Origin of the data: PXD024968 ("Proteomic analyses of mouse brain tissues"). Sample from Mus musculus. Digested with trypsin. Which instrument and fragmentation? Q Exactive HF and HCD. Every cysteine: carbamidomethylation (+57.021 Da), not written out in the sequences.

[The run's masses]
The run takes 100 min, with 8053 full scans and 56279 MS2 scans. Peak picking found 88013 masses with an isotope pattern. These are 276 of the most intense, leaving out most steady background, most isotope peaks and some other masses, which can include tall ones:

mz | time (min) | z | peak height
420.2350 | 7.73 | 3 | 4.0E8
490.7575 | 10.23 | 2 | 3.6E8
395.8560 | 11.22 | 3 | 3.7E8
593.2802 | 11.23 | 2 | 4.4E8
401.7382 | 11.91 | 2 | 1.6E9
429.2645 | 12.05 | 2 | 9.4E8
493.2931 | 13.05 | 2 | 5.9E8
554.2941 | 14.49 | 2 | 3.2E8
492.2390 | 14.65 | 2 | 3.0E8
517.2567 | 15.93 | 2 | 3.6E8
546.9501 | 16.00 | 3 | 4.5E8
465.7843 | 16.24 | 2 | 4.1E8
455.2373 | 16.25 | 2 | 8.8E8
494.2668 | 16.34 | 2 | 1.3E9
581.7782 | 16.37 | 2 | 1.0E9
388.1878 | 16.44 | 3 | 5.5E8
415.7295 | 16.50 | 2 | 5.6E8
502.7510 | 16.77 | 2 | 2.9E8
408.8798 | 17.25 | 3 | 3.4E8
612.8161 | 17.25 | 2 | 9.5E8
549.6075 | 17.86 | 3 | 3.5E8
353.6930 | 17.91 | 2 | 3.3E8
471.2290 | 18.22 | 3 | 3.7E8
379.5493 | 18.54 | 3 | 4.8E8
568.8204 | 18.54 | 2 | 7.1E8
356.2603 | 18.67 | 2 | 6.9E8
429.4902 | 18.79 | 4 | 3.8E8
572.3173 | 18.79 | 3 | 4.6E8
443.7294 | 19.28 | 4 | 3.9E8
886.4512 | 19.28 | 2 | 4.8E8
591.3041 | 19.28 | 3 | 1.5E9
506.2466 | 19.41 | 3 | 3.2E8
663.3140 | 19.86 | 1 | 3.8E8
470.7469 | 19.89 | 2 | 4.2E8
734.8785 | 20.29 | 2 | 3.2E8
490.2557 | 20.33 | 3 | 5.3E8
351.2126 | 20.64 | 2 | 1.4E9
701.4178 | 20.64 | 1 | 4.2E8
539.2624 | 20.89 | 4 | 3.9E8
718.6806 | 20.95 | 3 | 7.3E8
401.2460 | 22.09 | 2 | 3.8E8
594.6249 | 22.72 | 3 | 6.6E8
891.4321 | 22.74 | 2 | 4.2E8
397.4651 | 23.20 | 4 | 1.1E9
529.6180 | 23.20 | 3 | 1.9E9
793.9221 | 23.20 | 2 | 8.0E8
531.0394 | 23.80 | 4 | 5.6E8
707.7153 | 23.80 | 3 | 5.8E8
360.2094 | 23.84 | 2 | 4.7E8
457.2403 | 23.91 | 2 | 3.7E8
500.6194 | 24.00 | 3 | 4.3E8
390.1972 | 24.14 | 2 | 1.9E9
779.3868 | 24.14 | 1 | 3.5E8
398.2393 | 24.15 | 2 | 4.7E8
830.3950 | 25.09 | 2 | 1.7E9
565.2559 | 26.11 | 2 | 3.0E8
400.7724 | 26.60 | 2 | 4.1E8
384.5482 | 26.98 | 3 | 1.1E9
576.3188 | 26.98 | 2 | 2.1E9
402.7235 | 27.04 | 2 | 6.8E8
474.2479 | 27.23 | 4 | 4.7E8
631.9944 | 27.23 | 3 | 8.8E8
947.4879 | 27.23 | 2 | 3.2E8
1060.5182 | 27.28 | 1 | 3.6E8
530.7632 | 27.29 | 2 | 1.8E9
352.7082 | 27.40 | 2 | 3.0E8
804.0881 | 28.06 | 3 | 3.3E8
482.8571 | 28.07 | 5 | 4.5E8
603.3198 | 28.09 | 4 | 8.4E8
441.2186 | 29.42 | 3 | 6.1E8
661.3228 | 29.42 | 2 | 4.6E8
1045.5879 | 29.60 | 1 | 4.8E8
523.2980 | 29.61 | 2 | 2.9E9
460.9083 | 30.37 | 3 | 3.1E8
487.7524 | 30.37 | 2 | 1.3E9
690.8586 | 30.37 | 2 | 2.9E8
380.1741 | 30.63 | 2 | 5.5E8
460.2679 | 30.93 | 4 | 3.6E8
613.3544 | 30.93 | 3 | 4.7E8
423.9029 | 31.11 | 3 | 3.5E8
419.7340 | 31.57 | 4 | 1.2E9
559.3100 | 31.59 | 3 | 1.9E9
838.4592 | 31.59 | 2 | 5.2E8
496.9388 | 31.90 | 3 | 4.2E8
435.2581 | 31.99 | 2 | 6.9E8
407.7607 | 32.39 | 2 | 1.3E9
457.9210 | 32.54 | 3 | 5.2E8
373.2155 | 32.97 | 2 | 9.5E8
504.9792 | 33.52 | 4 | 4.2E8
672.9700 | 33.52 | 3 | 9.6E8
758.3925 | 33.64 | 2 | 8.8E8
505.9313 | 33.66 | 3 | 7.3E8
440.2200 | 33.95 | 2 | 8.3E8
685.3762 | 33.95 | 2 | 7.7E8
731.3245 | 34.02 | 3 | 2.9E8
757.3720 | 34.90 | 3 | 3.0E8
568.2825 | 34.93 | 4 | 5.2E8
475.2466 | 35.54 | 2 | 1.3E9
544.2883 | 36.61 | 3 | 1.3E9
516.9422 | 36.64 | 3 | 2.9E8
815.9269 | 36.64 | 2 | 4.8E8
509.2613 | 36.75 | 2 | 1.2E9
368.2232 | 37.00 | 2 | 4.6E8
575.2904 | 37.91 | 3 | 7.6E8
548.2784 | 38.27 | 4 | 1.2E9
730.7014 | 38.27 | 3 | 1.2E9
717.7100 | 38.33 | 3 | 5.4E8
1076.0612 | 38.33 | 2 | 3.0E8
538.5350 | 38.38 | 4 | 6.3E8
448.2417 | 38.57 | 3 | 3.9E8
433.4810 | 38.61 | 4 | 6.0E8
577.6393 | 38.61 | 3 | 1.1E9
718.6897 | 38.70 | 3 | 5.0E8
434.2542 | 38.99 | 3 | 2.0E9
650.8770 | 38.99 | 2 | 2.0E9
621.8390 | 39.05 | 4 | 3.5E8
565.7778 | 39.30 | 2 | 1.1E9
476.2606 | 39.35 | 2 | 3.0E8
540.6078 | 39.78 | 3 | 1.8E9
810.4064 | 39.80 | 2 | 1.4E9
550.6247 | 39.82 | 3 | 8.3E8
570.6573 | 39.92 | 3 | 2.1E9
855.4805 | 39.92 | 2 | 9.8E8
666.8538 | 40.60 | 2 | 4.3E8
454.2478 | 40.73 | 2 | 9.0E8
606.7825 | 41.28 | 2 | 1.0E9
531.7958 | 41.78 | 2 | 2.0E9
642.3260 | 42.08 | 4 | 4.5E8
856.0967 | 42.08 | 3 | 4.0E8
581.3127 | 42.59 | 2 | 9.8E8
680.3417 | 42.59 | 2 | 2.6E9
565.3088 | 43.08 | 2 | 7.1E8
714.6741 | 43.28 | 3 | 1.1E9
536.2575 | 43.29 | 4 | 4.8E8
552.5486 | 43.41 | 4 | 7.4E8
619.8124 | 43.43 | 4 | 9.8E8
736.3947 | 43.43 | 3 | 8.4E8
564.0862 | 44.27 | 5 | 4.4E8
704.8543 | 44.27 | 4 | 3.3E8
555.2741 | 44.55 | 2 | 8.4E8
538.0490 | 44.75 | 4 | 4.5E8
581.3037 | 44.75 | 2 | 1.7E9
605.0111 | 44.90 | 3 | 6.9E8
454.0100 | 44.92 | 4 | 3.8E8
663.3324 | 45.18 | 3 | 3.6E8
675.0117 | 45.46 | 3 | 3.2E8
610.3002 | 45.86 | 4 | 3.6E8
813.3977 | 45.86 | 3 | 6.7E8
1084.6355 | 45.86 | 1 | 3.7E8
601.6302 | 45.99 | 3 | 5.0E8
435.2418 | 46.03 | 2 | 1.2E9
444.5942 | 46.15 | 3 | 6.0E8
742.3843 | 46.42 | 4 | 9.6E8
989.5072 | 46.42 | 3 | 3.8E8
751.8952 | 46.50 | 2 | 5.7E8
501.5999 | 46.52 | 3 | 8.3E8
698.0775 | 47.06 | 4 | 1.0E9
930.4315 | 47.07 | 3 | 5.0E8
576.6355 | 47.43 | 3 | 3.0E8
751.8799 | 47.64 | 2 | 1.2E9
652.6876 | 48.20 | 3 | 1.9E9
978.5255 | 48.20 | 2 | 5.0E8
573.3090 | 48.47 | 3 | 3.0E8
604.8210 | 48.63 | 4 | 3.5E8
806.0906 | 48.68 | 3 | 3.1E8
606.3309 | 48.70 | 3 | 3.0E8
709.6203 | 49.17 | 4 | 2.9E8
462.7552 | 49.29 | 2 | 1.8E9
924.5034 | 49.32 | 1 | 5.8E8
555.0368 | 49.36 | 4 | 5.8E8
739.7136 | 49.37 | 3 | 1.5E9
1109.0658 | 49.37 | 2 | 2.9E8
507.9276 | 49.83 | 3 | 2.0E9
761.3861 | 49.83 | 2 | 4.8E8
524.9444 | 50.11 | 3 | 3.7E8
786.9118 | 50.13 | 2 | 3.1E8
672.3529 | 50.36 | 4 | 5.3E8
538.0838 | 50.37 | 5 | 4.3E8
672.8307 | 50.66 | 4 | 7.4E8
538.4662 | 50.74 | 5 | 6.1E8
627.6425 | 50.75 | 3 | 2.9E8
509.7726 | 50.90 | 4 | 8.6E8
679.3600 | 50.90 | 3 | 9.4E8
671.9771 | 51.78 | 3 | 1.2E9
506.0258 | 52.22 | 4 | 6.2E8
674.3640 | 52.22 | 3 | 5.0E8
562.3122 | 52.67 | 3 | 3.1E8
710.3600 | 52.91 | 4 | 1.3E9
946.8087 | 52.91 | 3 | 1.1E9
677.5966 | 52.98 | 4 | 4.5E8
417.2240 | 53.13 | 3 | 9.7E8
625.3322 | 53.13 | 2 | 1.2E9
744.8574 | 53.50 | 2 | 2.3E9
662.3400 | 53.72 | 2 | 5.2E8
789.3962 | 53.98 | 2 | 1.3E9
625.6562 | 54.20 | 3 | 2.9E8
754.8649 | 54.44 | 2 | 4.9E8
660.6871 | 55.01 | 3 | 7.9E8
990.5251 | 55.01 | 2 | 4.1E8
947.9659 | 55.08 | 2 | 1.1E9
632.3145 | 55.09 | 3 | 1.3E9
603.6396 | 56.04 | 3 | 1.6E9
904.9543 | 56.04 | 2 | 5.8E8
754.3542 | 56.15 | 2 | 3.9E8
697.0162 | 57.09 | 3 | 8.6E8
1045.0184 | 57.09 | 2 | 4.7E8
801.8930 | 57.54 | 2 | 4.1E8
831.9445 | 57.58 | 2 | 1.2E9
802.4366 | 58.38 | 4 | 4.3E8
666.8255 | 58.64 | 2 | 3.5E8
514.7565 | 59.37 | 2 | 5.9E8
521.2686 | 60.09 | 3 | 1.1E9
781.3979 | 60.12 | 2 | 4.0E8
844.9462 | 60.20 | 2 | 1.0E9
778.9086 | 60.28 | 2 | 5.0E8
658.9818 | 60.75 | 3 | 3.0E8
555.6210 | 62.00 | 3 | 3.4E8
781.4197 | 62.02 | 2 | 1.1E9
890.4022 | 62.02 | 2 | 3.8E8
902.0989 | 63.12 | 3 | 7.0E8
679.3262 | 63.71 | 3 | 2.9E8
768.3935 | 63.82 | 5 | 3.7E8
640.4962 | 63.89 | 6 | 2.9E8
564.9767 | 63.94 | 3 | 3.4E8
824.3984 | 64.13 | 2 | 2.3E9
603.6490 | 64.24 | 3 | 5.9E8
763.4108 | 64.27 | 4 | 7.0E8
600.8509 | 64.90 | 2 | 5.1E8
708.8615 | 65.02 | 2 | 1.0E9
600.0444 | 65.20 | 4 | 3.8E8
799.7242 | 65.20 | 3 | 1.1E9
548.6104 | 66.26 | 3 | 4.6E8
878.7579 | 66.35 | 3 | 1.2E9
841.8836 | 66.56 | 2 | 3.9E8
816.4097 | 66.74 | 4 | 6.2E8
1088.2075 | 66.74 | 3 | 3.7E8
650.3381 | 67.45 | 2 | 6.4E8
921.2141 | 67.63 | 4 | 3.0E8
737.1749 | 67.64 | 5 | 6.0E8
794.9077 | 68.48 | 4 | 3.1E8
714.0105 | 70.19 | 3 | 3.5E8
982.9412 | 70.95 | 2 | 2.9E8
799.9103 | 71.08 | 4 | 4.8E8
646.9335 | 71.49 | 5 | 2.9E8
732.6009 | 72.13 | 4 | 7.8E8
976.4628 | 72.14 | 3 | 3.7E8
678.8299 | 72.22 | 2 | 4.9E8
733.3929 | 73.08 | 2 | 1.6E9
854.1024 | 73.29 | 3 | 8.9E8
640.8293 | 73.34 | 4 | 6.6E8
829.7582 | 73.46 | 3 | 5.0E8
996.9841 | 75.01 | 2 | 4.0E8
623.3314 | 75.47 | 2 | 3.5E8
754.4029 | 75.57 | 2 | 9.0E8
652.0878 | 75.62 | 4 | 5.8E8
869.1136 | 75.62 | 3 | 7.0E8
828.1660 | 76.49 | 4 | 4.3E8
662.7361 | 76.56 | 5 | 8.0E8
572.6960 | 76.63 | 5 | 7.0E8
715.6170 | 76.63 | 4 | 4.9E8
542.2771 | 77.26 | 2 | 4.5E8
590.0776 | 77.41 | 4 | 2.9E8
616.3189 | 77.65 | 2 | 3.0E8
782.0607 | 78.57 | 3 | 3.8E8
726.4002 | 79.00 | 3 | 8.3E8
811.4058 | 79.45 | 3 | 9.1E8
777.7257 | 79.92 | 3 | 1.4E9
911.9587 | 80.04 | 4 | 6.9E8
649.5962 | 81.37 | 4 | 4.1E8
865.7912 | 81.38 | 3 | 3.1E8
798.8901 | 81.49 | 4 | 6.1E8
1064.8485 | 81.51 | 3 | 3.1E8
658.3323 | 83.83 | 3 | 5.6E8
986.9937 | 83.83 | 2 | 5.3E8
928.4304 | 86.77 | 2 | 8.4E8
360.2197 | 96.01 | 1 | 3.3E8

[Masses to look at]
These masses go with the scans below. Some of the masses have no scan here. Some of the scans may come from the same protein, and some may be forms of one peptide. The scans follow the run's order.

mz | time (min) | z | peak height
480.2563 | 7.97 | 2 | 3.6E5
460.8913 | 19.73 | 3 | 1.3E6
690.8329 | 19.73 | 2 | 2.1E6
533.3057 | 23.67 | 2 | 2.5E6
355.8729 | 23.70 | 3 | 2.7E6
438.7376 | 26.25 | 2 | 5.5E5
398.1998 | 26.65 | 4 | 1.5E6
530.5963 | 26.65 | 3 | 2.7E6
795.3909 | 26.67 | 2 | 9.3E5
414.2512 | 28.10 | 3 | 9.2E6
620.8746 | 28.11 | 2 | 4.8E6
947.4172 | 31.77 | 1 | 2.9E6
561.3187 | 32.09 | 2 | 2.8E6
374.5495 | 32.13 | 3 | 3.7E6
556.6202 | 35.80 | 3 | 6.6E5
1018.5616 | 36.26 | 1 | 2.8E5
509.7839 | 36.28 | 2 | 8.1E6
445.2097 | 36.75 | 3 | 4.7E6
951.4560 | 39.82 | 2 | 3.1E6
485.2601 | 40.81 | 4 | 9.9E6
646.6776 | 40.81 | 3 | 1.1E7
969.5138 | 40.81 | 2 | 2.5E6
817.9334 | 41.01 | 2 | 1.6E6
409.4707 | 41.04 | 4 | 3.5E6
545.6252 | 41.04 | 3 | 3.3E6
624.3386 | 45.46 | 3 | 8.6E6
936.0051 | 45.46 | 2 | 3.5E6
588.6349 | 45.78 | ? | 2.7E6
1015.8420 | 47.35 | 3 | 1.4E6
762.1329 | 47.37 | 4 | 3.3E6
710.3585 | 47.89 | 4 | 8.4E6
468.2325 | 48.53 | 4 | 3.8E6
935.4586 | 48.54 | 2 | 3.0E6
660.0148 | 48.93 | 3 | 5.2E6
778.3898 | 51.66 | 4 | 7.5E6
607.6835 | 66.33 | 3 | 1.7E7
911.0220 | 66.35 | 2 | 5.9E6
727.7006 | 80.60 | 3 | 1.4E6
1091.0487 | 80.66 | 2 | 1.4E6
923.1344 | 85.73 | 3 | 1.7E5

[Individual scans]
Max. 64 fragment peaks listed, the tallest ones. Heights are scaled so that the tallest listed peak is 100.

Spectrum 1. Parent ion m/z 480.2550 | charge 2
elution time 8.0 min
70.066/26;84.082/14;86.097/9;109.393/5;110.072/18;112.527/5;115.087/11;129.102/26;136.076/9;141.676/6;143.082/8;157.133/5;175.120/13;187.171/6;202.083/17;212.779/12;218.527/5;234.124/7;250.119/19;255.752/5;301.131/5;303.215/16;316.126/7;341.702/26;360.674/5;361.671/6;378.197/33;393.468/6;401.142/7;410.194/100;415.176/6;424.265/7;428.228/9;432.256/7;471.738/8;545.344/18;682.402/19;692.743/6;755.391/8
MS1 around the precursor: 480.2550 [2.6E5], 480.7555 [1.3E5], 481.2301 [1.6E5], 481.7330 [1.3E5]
Plausible peptides:
#1 NYHIEKR [99%]
Protein: Titin (Ttn, A2ASS6)
Matched peaks: 341.702 = y5++, 250.119 = a2, 682.402 = y5, 110.072 = immonium H, 545.344 = y4, 303.215 = y2, 84.082 = immonium K-NH3, 175.120 = y1, 86.097 = immonium L/I, 136.076 = immonium Y, 432.256 = y3, 415.176 = b3

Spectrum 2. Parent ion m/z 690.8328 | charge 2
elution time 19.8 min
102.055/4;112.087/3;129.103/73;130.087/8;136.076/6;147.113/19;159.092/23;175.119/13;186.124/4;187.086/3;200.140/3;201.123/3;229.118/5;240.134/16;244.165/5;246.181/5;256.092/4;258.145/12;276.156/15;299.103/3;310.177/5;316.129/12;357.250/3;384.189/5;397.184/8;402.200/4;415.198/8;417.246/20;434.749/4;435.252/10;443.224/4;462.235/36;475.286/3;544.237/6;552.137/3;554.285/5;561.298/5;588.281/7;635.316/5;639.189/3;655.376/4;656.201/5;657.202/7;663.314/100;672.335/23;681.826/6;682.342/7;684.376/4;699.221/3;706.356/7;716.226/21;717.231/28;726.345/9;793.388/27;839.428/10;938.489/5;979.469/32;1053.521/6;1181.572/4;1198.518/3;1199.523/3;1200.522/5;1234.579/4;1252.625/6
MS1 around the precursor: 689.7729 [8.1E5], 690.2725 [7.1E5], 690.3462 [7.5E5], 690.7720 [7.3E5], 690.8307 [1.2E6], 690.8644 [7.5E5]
Plausible peptides:
#1 GSEKWSACTQVK [99%]
Protein: Titin (Ttn, A2ASS6)
Matched peaks: 129.103 = y1-H2O, 979.469 = y8, 793.388 = y7, 159.092 = immonium W, 147.113 = y1, 130.087 = y1-NH3, 588.281 = b5, 706.356 = y6, 681.826 = precursor-H2O++, 246.181 = y2, 635.316 = y5, 384.189 = b4-H2O, 554.285 = y9++, 102.055 = immonium E, 256.092 = b3-H2O, 402.200 = b4, 475.286 = y4
Probable second peptide in the scan: KAQDVISNTNYK (2+), giving 200.140 = b2, 310.177 = y2, 443.224 = b4, 655.376 = b6, 726.345 = y6, 839.428 = y7, 938.489 = y8, 1053.521 = y9, 1252.625 = y11

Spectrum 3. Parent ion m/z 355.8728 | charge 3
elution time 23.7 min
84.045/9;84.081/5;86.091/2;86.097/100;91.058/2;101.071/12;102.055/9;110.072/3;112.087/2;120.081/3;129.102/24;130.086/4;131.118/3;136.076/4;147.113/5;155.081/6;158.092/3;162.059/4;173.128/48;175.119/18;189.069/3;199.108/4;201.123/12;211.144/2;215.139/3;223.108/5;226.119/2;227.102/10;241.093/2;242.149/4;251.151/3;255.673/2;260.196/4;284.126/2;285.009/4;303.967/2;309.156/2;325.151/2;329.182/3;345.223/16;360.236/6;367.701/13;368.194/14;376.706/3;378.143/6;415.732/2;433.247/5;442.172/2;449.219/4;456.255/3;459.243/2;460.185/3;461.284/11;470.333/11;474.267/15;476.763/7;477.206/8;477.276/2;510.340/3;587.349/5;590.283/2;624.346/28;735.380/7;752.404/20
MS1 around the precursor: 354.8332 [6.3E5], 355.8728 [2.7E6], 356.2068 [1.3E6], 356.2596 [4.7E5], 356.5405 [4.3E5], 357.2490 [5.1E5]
Plausible peptides:
#1 ISLQYTGKR [99%]
Protein: Titin (Ttn, A2ASS6)
Matched peaks: 86.097 = immonium L/I, 173.128 = a2, 624.346 = y5, 752.404 = y6, 175.119 = y1, 368.194 = y6-NH3++, 367.701 = y6-H2O++, 201.123 = b2, 101.071 = immonium Q, 461.284 = y4, 84.045 = immonium Q-NH3, 476.763 = y8++, 735.380 = y6-NH3, 360.236 = y3, 433.247 = y7++, 84.081 = immonium K-NH3, 242.149 = int. LQ, 136.076 = immonium Y, 376.706 = y6++, 158.092 = y1-NH3, 329.182 = int. SLQ, 112.087 = immonium R-NH3

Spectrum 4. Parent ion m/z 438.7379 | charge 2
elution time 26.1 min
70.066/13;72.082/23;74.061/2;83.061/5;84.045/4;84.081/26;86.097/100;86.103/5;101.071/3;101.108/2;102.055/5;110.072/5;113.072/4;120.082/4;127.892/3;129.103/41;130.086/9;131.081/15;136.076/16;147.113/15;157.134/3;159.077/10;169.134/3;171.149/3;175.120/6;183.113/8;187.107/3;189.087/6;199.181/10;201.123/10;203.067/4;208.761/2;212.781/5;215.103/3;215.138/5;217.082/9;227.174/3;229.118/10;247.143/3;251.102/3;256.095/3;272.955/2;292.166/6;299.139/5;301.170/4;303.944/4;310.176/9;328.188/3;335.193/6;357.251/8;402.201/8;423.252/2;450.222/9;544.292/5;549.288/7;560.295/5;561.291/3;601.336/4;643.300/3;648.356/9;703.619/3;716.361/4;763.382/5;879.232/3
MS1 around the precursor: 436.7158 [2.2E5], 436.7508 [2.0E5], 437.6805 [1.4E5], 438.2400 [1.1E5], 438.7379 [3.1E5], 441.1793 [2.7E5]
Plausible peptides:
#1 LDVVDTSK [99%]
Protein: Titin (Ttn, A2ASS6)
Matched peaks: 86.097 = immonium L/I, 129.103 = y1-H2O, 84.081 = immonium K-NH3, 72.082 = immonium V, 147.113 = y1, 229.118 = b2, 201.123 = a2, 310.176 = b3-H2O, 450.222 = y4, 130.086 = y1-NH3, 217.082 = int. DT, 648.356 = y6, 549.288 = y5, 189.087 = int. TS, 335.193 = y3, 763.382 = y7, 187.107 = int. DV-CO, 328.188 = b3, 215.103 = int. DV, 74.061 = immonium T, 101.108 = immonium K

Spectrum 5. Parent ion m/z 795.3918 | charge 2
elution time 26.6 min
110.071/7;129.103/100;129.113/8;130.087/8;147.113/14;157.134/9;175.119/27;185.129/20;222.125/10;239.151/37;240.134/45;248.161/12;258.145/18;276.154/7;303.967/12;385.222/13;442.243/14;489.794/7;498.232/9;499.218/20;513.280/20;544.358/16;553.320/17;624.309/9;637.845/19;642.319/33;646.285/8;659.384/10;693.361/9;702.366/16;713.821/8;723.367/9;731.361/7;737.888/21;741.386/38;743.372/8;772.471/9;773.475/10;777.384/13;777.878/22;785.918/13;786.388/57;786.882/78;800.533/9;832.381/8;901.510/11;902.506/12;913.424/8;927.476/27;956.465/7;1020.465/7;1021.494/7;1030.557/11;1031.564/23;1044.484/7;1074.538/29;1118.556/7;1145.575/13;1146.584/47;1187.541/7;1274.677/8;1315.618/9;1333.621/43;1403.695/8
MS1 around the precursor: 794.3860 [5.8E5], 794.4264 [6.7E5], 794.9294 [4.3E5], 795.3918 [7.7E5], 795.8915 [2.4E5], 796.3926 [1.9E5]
Plausible peptides:
#1 QKGSDFWVEAGHTK [99%]
Protein: Titin (Ttn, A2ASS6)
Matched peaks: 129.103 = y1-H2O, 786.882 = precursor-NH3++, 786.388 = precursor-H2O++, 240.134 = b2-NH3, 1333.621 = y12, 741.386 = y7, 239.151 = b2-H2O, 642.319 = y6, 1074.538 = y9, 927.476 = y8, 513.280 = y5, 499.218 = b5-NH3, 147.113 = y1, 442.243 = y4, 385.222 = y3, 248.161 = y2, 498.232 = b5-H2O, 624.309 = y6-H2O, 1315.618 = y12-H2O, 713.821 = b13-NH3++, 130.087 = y1-NH3, 646.285 = b6-NH3, 731.361 = y13++, 110.071 = immonium H, 1187.541 = b11-H2O
Probable second peptide in the scan: IAEKDEEIDQLKR (2+), giving 175.119 = y1, 185.129 = b2, 544.358 = y4, 659.384 = y5, 772.471 = y6, 901.510 = y7, 1030.557 = y8, 1145.575 = y9

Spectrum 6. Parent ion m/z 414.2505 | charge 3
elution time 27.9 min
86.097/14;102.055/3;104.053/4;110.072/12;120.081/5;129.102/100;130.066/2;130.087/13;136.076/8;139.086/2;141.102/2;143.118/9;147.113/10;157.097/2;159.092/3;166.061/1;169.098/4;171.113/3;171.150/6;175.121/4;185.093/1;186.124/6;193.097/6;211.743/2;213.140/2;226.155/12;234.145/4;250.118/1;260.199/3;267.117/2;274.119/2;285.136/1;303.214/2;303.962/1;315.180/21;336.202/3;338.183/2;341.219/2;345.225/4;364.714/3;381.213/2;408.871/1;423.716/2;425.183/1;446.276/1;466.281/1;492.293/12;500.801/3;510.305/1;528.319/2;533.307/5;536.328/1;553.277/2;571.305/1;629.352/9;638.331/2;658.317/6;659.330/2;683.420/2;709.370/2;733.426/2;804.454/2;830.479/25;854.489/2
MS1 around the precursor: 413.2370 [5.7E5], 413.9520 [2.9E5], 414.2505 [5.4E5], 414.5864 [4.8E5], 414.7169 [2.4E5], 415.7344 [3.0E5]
Plausible peptides:
#1 GKPKPSISWLK [99%]
Protein: Titin (Ttn, A2ASS6)
Matched peaks: 129.102 = y1-H2O, 830.479 = y7, 86.097 = immonium L/I, 130.087 = y1-NH3, 147.113 = y1, 186.124 = b2, 533.307 = y4, 169.098 = b2-NH3, 260.199 = y2, 159.092 = immonium W, 733.426 = y6, 528.319 = y9++, 446.276 = y3

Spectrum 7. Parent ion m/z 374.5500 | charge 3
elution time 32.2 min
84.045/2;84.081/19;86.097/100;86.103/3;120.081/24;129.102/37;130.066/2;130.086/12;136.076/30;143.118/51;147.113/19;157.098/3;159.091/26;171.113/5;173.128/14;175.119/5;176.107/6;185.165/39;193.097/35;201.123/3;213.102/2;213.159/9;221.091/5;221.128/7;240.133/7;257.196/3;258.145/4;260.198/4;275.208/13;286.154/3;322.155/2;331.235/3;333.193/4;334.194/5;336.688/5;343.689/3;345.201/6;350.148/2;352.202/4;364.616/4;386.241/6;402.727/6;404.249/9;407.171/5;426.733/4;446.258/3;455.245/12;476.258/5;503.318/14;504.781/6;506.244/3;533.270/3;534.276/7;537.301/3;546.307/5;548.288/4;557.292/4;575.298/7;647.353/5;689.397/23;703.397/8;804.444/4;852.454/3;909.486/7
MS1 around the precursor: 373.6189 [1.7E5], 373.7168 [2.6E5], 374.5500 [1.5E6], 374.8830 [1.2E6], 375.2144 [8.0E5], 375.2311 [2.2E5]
Plausible peptides:
#1 IVGYWVEKK [99%]
Protein: Titin (Ttn, A2ASS6)
Matched peaks: 86.097 = immonium L/I, 185.165 = a2, 129.102 = y1-H2O, 193.097 = int. GY-CO, 136.076 = immonium Y, 159.091 = immonium W, 689.397 = y5, 84.081 = immonium K-NH3, 147.113 = y1, 503.318 = y4, 275.208 = y2, 130.086 = y1-NH3, 455.245 = y7++, 404.249 = y3, 213.159 = b2, 909.486 = y7, 240.133 = int. EK-H2O, 386.241 = y3-H2O, 504.781 = y8++, 345.201 = y5++, 221.091 = int. GY, 407.171 = int. GYW, 336.688 = y5-NH3++, 426.733 = y6++, 258.145 = int. EK, 257.196 = y2-H2O, 852.454 = y6, 157.098 = int. VG, 286.154 = int. WV, 350.148 = int. YW, 322.155 = int. YW-CO, 84.045 = immonium E-H2O

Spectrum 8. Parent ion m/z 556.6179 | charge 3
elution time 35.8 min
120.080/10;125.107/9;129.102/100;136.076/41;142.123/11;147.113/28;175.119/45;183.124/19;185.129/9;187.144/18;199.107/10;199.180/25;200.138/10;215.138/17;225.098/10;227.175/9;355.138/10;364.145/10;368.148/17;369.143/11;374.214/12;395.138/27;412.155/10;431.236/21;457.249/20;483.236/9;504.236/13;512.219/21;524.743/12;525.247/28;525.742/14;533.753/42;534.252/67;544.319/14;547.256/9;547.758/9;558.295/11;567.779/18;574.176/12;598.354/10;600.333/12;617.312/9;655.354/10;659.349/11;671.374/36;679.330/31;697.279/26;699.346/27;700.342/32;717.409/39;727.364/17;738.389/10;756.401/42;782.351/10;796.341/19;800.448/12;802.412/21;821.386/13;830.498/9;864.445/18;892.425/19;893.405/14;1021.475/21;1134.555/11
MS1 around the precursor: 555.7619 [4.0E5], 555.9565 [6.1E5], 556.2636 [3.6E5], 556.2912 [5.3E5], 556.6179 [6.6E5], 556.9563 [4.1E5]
Plausible peptides:
#1 LTGYVLEACKAGTER [99%]
Protein: Titin (Ttn, A2ASS6)
Matched peaks: 175.119 = y1, 136.076 = immonium Y, 1021.475 = y9, 892.425 = y8, 187.144 = a2, 567.779 = y10++, 215.138 = b2, 727.364 = y13++, 821.386 = y7, 1134.555 = y10, 617.312 = y11++
Probable second peptide in the scan: KAITDAAMM(+15.99)AEELKK (3+), giving 147.113 = y1, 200.138 = b2, 600.333 = b6, 671.374 = b7, 717.409 = y6, 802.412 = b8, 864.445 = y7

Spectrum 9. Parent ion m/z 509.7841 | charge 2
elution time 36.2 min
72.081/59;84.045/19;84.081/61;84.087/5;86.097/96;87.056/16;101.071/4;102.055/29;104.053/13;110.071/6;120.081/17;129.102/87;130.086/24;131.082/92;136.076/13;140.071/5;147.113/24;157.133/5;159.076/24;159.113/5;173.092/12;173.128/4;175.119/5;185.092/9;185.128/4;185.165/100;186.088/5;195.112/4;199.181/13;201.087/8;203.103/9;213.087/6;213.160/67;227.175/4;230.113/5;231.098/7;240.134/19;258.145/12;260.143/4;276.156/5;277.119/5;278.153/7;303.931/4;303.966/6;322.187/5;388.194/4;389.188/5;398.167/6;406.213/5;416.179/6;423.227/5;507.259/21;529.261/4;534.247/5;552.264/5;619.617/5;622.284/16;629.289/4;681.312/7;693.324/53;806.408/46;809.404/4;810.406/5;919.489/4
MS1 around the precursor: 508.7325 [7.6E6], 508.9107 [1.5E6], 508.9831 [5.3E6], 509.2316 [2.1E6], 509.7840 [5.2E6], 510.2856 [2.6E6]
Plausible peptides:
#1 VLIADTQMK [99%]
Protein: Titin (Ttn, A2ASS6)
Matched peaks: 185.165 = a2, 86.097 = immonium L/I, 129.102 = y1-H2O, 213.160 = b2, 84.081 = immonium K-NH3, 72.081 = immonium V, 693.324 = y6, 806.408 = y7, 147.113 = y1, 130.086 = y1-NH3, 507.259 = y4, 84.045 = immonium Q-NH3, 622.284 = y5, 104.053 = immonium M, 199.181 = int. LI-CO, 278.153 = y2, 416.179 = int. ADTQ, 230.113 = int. TQ, 389.188 = y3-NH3, 406.213 = y3, 157.133 = int. IA-CO, 227.175 = int. LI, 185.128 = int. IA, 101.071 = immonium Q, 919.489 = y8, 260.143 = y2-H2O

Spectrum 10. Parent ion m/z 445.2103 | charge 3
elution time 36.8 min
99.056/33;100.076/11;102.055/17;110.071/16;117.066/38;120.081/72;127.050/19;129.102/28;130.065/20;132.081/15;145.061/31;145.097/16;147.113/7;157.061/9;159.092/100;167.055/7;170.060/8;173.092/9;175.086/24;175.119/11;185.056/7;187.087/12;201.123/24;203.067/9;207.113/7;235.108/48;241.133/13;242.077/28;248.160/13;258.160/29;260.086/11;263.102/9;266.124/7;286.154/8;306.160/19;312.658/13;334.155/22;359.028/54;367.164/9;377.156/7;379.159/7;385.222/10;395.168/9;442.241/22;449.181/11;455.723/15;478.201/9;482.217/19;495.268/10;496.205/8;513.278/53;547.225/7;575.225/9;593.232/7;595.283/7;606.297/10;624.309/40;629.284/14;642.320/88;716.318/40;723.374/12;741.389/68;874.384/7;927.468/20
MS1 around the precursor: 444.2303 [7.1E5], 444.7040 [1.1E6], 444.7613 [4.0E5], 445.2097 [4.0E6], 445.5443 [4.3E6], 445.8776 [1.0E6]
Against scan 5, this peptide measures about 256.16 Da lighter. The peaks in common include that scan's y1, y2, y3, y4, y5, y6, y7 and y8.
Plausible peptides:
#1 GSDFWVEAGHTK [99%]
Protein: Titin (Ttn, A2ASS6)
Matched peaks: 159.092 = immonium W, 642.320 = y6, 120.081 = immonium F, 741.389 = y7, 513.278 = y5, 235.108 = int. DF-CO, 624.309 = y6-H2O, 117.066 = a2, 145.061 = b2, 258.160 = int. WV-CO, 129.102 = y1-H2O, 242.077 = b3-H2O, 334.155 = int. FW, 442.241 = y4, 927.468 = y8, 306.160 = int. FW-CO, 127.050 = b2-H2O, 102.055 = immonium E, 110.071 = immonium H, 455.723 = y8-NH3++, 312.658 = y6-H2O++, 248.160 = y2, 723.374 = y7-H2O, 449.181 = int. DFW, 260.086 = b3, 495.268 = y5-H2O, 385.222 = y3, 263.102 = int. DF, 203.067 = int. SD, 395.168 = int. EAGH, 575.225 = b5-H2O, 286.154 = int. WV, 266.124 = int. AGH, 595.283 = y10++, 185.056 = int. SD-H2O, 147.113 = y1, 593.232 = b5

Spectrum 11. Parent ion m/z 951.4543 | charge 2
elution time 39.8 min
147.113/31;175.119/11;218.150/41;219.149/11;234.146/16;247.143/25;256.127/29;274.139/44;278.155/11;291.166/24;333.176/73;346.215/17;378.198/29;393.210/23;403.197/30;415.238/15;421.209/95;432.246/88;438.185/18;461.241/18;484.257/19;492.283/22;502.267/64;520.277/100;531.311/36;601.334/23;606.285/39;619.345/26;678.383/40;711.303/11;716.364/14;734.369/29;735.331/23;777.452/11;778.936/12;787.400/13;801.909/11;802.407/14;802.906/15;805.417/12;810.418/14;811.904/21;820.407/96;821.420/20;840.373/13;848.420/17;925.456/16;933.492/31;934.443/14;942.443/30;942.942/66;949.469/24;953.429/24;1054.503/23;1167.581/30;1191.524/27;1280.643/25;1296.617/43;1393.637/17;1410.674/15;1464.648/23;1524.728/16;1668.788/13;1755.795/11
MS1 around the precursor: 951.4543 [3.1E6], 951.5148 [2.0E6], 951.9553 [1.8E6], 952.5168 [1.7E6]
Plausible peptides:
#1 FDSGRYNLTLENNSGSK [99%]
Protein: Titin (Ttn, A2ASS6)
Matched peaks: 820.407 = y15++, 942.942 = precursor-NH3++, 274.139 = y3-NH3, 1296.617 = b11, 606.285 = y6, 147.113 = y1, 942.443 = precursor-H2O++, 1167.581 = b10, 378.198 = y4, 953.429 = b8, 949.469 = y9, 291.166 = y3, 735.331 = y7, 1054.503 = b9, 811.904 = y15-NH3++, 848.420 = y8, 1393.637 = b12-NH3, 925.456 = a8, 234.146 = y2, 1524.728 = b13, 1410.674 = b12, 840.373 = b7, 1668.788 = b15, 1755.795 = b16

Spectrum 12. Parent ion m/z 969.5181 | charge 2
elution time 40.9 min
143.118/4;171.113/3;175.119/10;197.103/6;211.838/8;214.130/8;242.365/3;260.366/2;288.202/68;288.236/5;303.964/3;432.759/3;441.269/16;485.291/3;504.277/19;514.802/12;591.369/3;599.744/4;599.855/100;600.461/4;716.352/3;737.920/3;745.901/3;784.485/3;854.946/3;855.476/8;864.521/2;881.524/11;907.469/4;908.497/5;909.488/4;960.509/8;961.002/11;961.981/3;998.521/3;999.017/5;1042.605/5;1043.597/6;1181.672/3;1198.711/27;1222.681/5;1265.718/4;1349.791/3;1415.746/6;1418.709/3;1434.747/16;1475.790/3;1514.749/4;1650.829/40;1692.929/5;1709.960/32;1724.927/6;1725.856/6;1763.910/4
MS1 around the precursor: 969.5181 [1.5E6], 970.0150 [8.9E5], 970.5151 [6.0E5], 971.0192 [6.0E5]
Plausible peptides:
#1 GRPIPNVSWSKPDTDLR [90%]
Protein: Titin (Ttn, A2ASS6)
Matched peaks: 288.202 = y2, 1650.829 = b15, 504.277 = y4, 1434.747 = b13, 961.002 = precursor-NH3++, 175.119 = y1, 960.509 = precursor-H2O++, 214.130 = b2, 197.103 = b2-NH3, 1222.681 = b11, 1763.910 = b16, 1514.749 = y13, 716.352 = y6

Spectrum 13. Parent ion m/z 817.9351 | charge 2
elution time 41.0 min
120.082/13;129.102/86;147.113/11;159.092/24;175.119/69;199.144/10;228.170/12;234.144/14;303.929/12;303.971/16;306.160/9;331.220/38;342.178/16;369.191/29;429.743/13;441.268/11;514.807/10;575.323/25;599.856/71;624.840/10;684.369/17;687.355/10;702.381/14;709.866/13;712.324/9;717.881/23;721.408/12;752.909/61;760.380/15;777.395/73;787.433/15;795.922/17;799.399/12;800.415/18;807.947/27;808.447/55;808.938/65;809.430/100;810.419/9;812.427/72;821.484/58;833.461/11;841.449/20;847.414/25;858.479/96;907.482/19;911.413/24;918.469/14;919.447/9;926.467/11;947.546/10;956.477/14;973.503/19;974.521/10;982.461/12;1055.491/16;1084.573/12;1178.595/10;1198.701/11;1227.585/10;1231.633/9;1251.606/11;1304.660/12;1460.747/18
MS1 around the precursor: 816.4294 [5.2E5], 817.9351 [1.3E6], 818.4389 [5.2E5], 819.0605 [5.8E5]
Plausible peptides:
#1 VTWFKDGVEIERR [99%]
Protein: Titin (Ttn, A2ASS6)
Matched peaks: 809.430 = precursor-NH3++, 858.479 = y7, 777.395 = b6, 175.119 = y1, 808.938 = precursor-H2O++, 331.220 = y2, 369.191 = b3-H2O, 159.092 = immonium W, 717.881 = y11++, 841.449 = y7-NH3, 973.503 = y8, 1460.747 = b12, 684.369 = y5-H2O, 956.477 = y8-NH3, 702.381 = y5, 120.082 = immonium F, 429.743 = y7++, 1084.573 = y9-NH3, 1304.660 = b11, 624.840 = y10++, 1231.633 = y10-NH3

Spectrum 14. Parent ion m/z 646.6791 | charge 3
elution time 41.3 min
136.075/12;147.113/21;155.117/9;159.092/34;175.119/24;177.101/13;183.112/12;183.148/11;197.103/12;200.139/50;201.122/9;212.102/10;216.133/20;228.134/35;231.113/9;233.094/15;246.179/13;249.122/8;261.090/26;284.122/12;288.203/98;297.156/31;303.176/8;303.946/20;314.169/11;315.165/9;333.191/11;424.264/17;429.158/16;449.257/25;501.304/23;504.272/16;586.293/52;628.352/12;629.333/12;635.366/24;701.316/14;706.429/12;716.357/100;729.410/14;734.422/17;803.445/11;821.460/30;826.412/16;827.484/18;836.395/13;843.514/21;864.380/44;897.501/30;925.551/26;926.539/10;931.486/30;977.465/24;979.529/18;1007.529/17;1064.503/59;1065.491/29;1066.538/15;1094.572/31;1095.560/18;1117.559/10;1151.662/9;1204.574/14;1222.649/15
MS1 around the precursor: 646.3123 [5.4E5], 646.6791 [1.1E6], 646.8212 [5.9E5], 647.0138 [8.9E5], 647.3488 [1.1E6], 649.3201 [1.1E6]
Same neutral mass as scan 12, in a different charge state and at about the same time. The peaks in common include that scan's y1, y2, y4 and y6.
Plausible peptides:
#1 GRPIPNVSWSKPDTDLR [99%]
Protein: Titin (Ttn, A2ASS6)
Matched peaks: 716.357 = y6, 288.203 = y2, 159.092 = immonium W, 1094.572 = b10, 821.460 = b8, 931.486 = y8, 175.119 = y1, 635.366 = b6, 424.264 = b4, 1007.529 = b9, 734.422 = b7, 504.272 = y4, 429.158 = int. PDTD, 1222.649 = b11, 1204.574 = y10, 197.103 = b2-NH3, 706.429 = a7, 803.445 = b8-H2O, 1117.559 = y9

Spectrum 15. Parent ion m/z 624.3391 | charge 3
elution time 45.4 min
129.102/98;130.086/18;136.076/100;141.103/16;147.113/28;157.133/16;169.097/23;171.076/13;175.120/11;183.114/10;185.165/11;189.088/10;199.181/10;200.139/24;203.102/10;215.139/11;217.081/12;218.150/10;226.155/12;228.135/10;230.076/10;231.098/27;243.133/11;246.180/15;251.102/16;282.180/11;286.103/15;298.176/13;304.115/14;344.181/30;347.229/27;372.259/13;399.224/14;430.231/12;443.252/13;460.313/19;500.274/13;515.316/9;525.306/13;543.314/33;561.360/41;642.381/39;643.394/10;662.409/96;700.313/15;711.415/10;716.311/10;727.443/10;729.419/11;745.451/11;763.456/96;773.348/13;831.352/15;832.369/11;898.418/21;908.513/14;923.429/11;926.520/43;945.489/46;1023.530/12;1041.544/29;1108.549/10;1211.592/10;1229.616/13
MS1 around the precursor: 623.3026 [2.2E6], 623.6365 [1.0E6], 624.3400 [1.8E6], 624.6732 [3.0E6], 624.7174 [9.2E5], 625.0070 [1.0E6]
Plausible peptides:
#1 AKTEIVSTDYTTTLTVK [99%]
Protein: Titin (Ttn, A2ASS6)
Matched peaks: 136.076 = immonium Y, 129.102 = y1-H2O, 763.456 = y7, 662.409 = y6, 945.489 = b9, 926.520 = y8, 561.360 = y5, 642.381 = b6, 543.314 = b5, 344.181 = int. TEI, 1041.544 = y9, 147.113 = y1, 231.098 = int. TE, 347.229 = y3, 200.139 = b2, 460.313 = y4, 130.086 = y1-NH3, 286.103 = int. STD-H2O, 246.180 = y2, 908.513 = y8-H2O, 304.115 = int. STD, 525.306 = b5-H2O, 171.076 = int. ST-H2O, 1229.616 = y11, 443.252 = int. TEIV, 217.081 = int. TD, 430.231 = b4, 1023.530 = y9-H2O, 745.451 = y7-H2O, 215.139 = int. TL, 729.419 = b7, 243.133 = int. EI, 189.088 = int. ST, 183.114 = b2-NH3, 203.102 = int. TT, 1108.549 = b10, 515.316 = a5

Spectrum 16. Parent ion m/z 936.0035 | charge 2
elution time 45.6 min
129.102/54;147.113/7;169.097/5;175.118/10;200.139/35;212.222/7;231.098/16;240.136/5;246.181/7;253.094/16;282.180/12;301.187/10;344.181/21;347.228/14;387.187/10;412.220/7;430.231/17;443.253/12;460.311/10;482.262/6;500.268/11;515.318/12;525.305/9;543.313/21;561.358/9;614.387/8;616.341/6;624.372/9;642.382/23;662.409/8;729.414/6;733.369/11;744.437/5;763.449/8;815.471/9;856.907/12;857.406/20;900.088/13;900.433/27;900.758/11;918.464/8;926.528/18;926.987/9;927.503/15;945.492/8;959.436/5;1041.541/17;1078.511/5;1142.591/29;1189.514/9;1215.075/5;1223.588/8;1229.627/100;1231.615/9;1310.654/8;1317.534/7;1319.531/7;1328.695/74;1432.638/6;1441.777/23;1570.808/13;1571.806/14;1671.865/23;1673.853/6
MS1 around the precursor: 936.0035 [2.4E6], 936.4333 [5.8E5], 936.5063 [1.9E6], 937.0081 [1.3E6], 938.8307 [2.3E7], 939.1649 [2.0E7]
Same neutral mass as scan 15, in a different charge state and at about the same time. Recurring here: that scan's y3, y4, y5, y6, y7, y8, y9 and y11.
Plausible peptides:
#1 AKTEIVSTDYTTTLTVK [99%]
Protein: Titin (Ttn, A2ASS6)
Matched peaks: 1229.627 = y11, 1328.695 = y12, 129.102 = y1-H2O, 200.139 = b2, 1142.591 = y10, 642.382 = b6, 1441.777 = y13, 1671.865 = y15, 543.313 = b5, 344.181 = int. TEI, 926.528 = y8, 430.231 = b4, 1041.541 = y9, 231.098 = int. TE, 347.228 = y3, 1571.806 = y14 M+1, 1570.808 = y14, 443.253 = int. TEIV, 515.318 = a5, 460.311 = y4, 301.187 = b3, 561.358 = y5, 624.372 = b6-H2O, 525.305 = b5-H2O, 926.987 = precursor-H2O++, 945.492 = b9, 763.449 = y7, 614.387 = a6, 1310.654 = b12, 662.409 = y6, 412.220 = b4-H2O, 246.181 = y2, 147.113 = y1, 729.414 = b7

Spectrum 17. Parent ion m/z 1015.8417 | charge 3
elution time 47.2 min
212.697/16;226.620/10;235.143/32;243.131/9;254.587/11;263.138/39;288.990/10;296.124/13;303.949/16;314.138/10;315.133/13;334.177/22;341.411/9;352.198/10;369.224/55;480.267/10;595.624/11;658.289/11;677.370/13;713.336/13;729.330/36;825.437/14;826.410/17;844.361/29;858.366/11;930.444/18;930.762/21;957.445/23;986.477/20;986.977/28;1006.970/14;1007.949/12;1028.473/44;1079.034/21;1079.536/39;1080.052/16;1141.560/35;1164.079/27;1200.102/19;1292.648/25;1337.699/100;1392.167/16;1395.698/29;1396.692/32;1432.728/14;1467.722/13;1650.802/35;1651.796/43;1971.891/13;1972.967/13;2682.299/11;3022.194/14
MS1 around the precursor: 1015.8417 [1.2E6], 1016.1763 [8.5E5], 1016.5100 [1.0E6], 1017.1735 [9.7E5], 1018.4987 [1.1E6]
Plausible peptides:
#1 VYAENAAGIGKPSHPSEPVLAIDACEPPR [99%]
Protein: Titin (Ttn, A2ASS6)
Matched peaks: 1337.699 = y12, 369.224 = y3, 1028.473 = y9, 1651.796 = y15 M+1, 263.138 = b2, 1079.536 = y20++ M+1, 729.330 = y6, 1650.802 = y15, 1141.560 = y10, 1396.692 = b14 M+1, 235.143 = a2, 1395.698 = b14, 844.361 = y7, 986.977 = y18++ M+1, 1164.079 = y22++, 957.445 = y8, 334.177 = b3, 1079.034 = y20++, 986.477 = y18++, 1392.167 = y27++, 658.289 = y5, 352.198 = y3-NH3

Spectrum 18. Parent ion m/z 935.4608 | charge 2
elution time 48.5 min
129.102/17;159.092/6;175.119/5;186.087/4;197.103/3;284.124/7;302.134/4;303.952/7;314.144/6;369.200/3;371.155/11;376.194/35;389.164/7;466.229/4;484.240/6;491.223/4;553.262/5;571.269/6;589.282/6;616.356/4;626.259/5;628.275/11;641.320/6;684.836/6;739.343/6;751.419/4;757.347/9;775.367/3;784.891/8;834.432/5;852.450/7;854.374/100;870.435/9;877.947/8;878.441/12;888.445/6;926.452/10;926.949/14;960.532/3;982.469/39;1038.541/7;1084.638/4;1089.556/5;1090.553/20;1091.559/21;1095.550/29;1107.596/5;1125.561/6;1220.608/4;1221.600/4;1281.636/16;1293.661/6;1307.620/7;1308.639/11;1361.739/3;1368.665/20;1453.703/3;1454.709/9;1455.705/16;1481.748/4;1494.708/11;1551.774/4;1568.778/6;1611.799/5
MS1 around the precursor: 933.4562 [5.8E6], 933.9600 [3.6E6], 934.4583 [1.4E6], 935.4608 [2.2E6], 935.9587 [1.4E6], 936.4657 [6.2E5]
Plausible peptides:
#1 DSVSLSWLKPEHDGGSR [99%]
Protein: Titin (Ttn, A2ASS6)
Matched peaks: 854.374 = y8, 982.469 = y9, 376.194 = y4, 1095.550 = y10, 1368.665 = y12, 1281.636 = y11, 926.949 = precursor-NH3++, 878.441 = y16++ M+1, 371.155 = b4-H2O, 628.275 = y6, 1494.708 = b13, 926.452 = precursor-H2O++, 757.347 = b7-H2O, 870.435 = b8-H2O, 877.947 = y16++, 784.891 = y14++, 389.164 = b4, 284.124 = b3-H2O, 641.320 = y11++, 684.836 = y12++, 484.240 = b5-H2O, 571.269 = b6-H2O, 159.092 = immonium W, 1568.778 = y14, 739.343 = b13-NH3++, 589.282 = b6, 888.445 = b8, 834.432 = y15++, 175.119 = y1, 302.134 = b3, 491.223 = y5, 1481.748 = y13, 775.367 = b7
Probable second peptide in the scan: GRPTPEITWSKEEGEFTDKVQIEK (3+), giving 960.532 = y8, 1038.541 = b9, 1125.561 = b10, 1293.661 = y11

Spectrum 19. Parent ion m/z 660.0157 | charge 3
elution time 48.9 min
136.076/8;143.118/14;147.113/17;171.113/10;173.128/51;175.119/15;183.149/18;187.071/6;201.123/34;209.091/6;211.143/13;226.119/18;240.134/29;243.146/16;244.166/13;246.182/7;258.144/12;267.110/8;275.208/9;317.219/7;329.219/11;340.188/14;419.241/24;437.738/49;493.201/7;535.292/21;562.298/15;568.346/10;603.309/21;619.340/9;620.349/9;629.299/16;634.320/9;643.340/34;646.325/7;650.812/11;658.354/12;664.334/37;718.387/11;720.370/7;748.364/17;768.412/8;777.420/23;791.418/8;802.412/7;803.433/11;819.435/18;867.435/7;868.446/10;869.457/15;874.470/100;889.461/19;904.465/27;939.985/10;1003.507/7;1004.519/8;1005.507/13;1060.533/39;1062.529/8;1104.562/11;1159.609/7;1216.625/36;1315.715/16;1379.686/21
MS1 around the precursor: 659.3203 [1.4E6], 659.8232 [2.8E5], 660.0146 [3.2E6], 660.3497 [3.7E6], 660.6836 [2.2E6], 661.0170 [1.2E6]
Plausible peptides:
#1 VTGVNKYGVGEPLESMAVK [99%]
Protein: Titin (Ttn, A2ASS6)
Matched peaks: 874.470 = y8, 173.128 = a2, 437.738 = y8++, 1060.533 = y10, 664.334 = y6, 1216.625 = y12, 201.123 = b2, 240.134 = b3-H2O, 777.420 = y7, 1379.686 = y13, 535.292 = y5, 889.461 = y17++, 819.435 = b8, 183.149 = int. PL-CO, 147.113 = y1, 243.146 = int. NK, 629.299 = int. PLESMA, 143.118 = int. AV-CO, 340.188 = int. EPL, 211.143 = int. PL, 258.144 = b3, 1104.562 = b11, 939.985 = y18++, 171.113 = int. AV, 136.076 = immonium Y, 1004.519 = y9 M+1, 802.412 = b8-NH3, 317.219 = y3, 246.182 = y2, 1003.507 = y9, 1159.609 = y11, 646.325 = y6-H2O, 187.071 = int. GE

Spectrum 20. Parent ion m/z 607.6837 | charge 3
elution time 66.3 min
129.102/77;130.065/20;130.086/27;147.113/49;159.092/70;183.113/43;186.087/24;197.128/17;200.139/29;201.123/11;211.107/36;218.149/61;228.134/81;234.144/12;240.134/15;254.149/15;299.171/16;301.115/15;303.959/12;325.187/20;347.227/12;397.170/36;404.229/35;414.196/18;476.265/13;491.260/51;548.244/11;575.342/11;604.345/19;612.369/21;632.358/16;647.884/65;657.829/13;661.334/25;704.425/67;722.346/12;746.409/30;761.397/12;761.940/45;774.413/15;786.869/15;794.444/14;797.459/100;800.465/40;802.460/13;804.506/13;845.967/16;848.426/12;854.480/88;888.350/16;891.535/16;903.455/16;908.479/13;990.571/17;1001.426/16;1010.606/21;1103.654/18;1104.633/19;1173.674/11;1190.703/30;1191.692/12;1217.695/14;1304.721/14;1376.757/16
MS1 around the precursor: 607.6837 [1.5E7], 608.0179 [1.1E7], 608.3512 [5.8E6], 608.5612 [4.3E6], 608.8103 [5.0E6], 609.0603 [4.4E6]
Plausible peptides:
#1 INADIAGRPLPVISWAK [99%]
Protein: Titin (Ttn, A2ASS6)
Matched peaks: 797.459 = y15++, 854.480 = y16++, 228.134 = b2, 129.102 = y1-H2O, 159.092 = immonium W, 704.425 = y13++, 647.884 = y12++, 218.149 = y2, 491.260 = y4, 147.113 = y1, 761.940 = y14++, 800.465 = y7, 211.107 = b2-NH3, 397.170 = b4-NH3, 404.229 = y3, 200.139 = a2, 130.086 = y1-NH3, 186.087 = int. NA, 612.369 = y11++, 1010.606 = y9, 604.345 = y5, 414.196 = b4, 197.128 = int. PV, 845.967 = y16-NH3++, 299.171 = b3, 301.115 = int. NAD, 1217.695 = b12, 575.342 = y10-NH3++, 201.123 = y2-NH3

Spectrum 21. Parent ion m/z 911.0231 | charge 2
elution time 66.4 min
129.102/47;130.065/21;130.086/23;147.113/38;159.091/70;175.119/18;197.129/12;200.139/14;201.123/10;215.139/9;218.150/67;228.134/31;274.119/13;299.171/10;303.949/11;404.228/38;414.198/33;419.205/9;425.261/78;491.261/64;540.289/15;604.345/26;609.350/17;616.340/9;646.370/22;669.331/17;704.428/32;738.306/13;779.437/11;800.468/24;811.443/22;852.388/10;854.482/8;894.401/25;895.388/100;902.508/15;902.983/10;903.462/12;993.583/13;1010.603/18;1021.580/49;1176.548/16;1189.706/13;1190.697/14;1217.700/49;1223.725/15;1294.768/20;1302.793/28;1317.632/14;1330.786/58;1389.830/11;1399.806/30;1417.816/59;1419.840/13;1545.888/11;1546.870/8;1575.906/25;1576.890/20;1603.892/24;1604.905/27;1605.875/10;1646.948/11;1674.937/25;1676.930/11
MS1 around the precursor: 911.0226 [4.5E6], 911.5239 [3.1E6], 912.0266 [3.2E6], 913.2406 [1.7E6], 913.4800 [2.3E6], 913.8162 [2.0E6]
Same neutral mass as scan 20, at another charge and at about the same time. The peaks in common include scan 20's y2, y3, y4, y5, y7, y9, y13++ and y16++.
Plausible peptides:
#1 INADIAGRPLPVISWAK [99%]
Protein: Titin (Ttn, A2ASS6)
Matched peaks: 159.091 = immonium W, 218.150 = y2, 491.261 = y4, 1417.816 = b14, 1330.786 = b13, 1021.580 = b10, 1217.700 = b12, 129.102 = y1-H2O, 404.228 = y3, 147.113 = y1, 414.198 = b4, 704.428 = y13++, 228.134 = b2, 1399.806 = b14-H2O, 1302.793 = a13, 1604.905 = b15 M+1, 604.345 = y5, 1674.937 = b16, 1575.906 = y15-H2O, 1603.892 = b15, 800.468 = y7, 130.086 = y1-NH3, 811.443 = b8, 1294.768 = y12, 1576.890 = y15-NH3, 1010.603 = y9, 609.350 = b12++, 902.508 = precursor-NH3++, 1223.725 = y11, 200.139 = a2, 1189.706 = a12, 274.119 = int. SW, 993.583 = y9-NH3, 197.129 = int. PV, 1389.830 = y13-H2O, 1646.948 = a16, 299.171 = b3, 201.123 = y2-NH3, 854.482 = y16++

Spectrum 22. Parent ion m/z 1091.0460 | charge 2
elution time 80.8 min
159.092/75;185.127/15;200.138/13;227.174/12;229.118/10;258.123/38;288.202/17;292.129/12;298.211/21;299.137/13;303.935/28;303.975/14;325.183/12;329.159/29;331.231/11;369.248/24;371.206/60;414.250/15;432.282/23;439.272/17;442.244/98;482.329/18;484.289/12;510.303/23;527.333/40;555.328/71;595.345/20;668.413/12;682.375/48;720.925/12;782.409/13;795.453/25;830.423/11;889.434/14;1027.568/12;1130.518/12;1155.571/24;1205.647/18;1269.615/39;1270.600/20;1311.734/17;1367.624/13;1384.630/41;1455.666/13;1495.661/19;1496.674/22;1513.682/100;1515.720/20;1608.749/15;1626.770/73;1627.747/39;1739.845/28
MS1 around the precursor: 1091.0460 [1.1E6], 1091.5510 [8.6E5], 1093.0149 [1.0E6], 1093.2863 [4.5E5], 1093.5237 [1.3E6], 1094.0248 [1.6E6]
Plausible peptides:
#1 LAWALIEDNCEALSYTAIK [99%]
Protein: Titin (Ttn, A2ASS6)
Matched peaks: 1513.682 = y13, 442.244 = b4, 159.092 = immonium W, 1626.770 = y14, 555.328 = b5, 371.206 = b3, 682.375 = y6, 1384.630 = y12, 527.333 = a5, 1269.615 = y11, 258.123 = int. AW, 329.159 = int. AWA, 1739.845 = y15, 795.453 = y7, 1155.571 = y10, 432.282 = y4, 1496.674 = y13-NH3, 298.211 = int. ALI, 595.345 = y5, 1495.661 = y13-H2O, 1608.749 = y14-H2O, 414.250 = a4, 185.127 = b2, 1367.624 = y12-NH3, 668.413 = b6, 484.289 = int. WALI, 227.174 = int. LI, 331.231 = y3

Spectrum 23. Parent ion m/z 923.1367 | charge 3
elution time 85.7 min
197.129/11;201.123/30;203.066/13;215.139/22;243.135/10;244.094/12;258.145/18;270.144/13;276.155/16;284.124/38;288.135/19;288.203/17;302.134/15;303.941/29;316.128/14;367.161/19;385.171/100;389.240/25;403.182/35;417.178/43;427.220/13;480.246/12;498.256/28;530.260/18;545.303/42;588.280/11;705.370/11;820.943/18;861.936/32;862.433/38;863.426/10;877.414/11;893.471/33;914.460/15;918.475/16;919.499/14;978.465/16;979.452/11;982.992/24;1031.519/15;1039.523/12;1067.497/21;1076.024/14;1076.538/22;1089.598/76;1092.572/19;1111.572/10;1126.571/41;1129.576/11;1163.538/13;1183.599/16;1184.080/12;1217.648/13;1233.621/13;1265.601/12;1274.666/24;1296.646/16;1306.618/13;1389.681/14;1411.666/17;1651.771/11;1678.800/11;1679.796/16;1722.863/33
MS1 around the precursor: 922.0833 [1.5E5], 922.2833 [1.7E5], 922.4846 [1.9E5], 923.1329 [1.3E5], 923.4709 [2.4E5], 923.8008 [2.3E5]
Plausible peptides:
#1 DSVTITWEIPTIDGGAPVNNYIIEK with a sodium ion in place of a proton (+21.982 Da) (unlocalised) [90%]
Protein: Titin (Ttn, A2ASS6)
Matched peaks: 385.171 = b4-H2O, 1089.598 = y9, 417.178 = int. TWE, 545.303 = y9++, 1126.571 = y20++, 862.433 = y16++ M+1, 284.124 = b3-H2O, 403.182 = b4, 893.471 = y7, 1722.863 = y16, 861.936 = y16++, 201.123 = int. VT, 498.256 = b5-H2O, 389.240 = y3, 1274.666 = y12, 982.992 = y18++, 215.139 = int. TI, 288.135 = int. TW, 258.145 = y2-H2O, 530.260 = int. ITWE, 1411.666 = y13, 276.155 = y2, 1679.796 = b16 M+1, 918.475 = y17++, 302.134 = b3, 1076.024 = y19++, 316.128 = int. WE, 203.066 = b2, 1233.621 = y22++, 1217.648 = y11, 588.280 = int. PVNNY, 1678.800 = b16, 197.129 = int. PV, 243.135 = int. EI

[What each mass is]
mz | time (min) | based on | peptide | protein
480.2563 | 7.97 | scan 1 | NYHIEKR | Ttn
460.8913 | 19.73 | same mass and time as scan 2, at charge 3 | GSEKWSACTQVK | Ttn
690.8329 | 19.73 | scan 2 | GSEKWSACTQVK | Ttn
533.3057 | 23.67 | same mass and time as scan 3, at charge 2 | ISLQYTGKR | Ttn
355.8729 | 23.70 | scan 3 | ISLQYTGKR | Ttn
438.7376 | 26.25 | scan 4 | LDVVDTSK | Ttn
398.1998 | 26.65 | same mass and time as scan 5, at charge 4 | QKGSDFWVEAGHTK | Ttn
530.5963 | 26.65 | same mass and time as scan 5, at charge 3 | QKGSDFWVEAGHTK | Ttn
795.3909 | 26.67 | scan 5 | QKGSDFWVEAGHTK | Ttn
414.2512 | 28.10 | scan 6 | GKPKPSISWLK | Ttn
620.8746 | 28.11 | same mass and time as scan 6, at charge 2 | GKPKPSISWLK | Ttn
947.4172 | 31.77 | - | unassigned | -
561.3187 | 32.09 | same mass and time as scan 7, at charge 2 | IVGYWVEKK | Ttn
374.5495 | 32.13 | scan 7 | IVGYWVEKK | Ttn
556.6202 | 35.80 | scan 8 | LTGYVLEACKAGTER | Ttn
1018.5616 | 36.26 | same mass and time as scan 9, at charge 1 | VLIADTQMK | Ttn
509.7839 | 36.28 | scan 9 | VLIADTQMK | Ttn
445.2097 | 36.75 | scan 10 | GSDFWVEAGHTK | Ttn
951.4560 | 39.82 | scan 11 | FDSGRYNLTLENNSGSK | Ttn
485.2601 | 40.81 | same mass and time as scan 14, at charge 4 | GRPIPNVSWSKPDTDLR | Ttn
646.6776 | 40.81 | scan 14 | GRPIPNVSWSKPDTDLR | Ttn
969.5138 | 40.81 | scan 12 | GRPIPNVSWSKPDTDLR | Ttn
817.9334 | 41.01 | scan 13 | VTWFKDGVEIERR | Ttn
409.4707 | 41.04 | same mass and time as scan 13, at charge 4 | VTWFKDGVEIERR | Ttn
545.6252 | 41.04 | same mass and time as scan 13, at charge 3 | VTWFKDGVEIERR | Ttn
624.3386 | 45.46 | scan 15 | AKTEIVSTDYTTTLTVK | Ttn
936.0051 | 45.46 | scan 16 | AKTEIVSTDYTTTLTVK | Ttn
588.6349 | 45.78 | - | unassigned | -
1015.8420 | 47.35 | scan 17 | VYAENAAGIGKPSHPSEPVLAIDACEPPR | Ttn
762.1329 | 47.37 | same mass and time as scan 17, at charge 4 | VYAENAAGIGKPSHPSEPVLAIDACEPPR | Ttn
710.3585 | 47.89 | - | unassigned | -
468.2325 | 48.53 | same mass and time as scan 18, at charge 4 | DSVSLSWLKPEHDGGSR | Ttn
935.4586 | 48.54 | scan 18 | DSVSLSWLKPEHDGGSR | Ttn
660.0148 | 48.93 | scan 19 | VTGVNKYGVGEPLESMAVK | Ttn
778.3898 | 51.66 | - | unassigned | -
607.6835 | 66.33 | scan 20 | INADIAGRPLPVISWAK | Ttn
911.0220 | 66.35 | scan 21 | INADIAGRPLPVISWAK | Ttn
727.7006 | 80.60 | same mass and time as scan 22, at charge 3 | LAWALIEDNCEALSYTAIK | Ttn
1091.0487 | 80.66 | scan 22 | LAWALIEDNCEALSYTAIK | Ttn
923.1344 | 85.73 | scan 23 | DSVTITWEIPTIDGGAPVNNYIIEK, carrying a sodium ion in place of a proton (+21.982 Da) at an undetermined site | Ttn

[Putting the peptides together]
- Scans 1, 2, 3, 4, 5, 6, 7, 8, 9, 10, 11, 12, 13, 14, 15, 16, 17, 18, 19, 20, 21, 22 and 23: 20 peptides of Titin (Ttn, A2ASS6). These scans cover residues 26960-26976, 27127-27138, 27428-27436, 27598-27614, 27623-27639, 27746-27764, 28001-28017, 28100-28106, 28178-28194, 28533-28561, 29378-29388, 29779-29791, 29886-29904, 30341-30348, 30375-30388, 30661-30669, 30883-30891, 31341-31365 and 31455-31469 of its 35213 residues.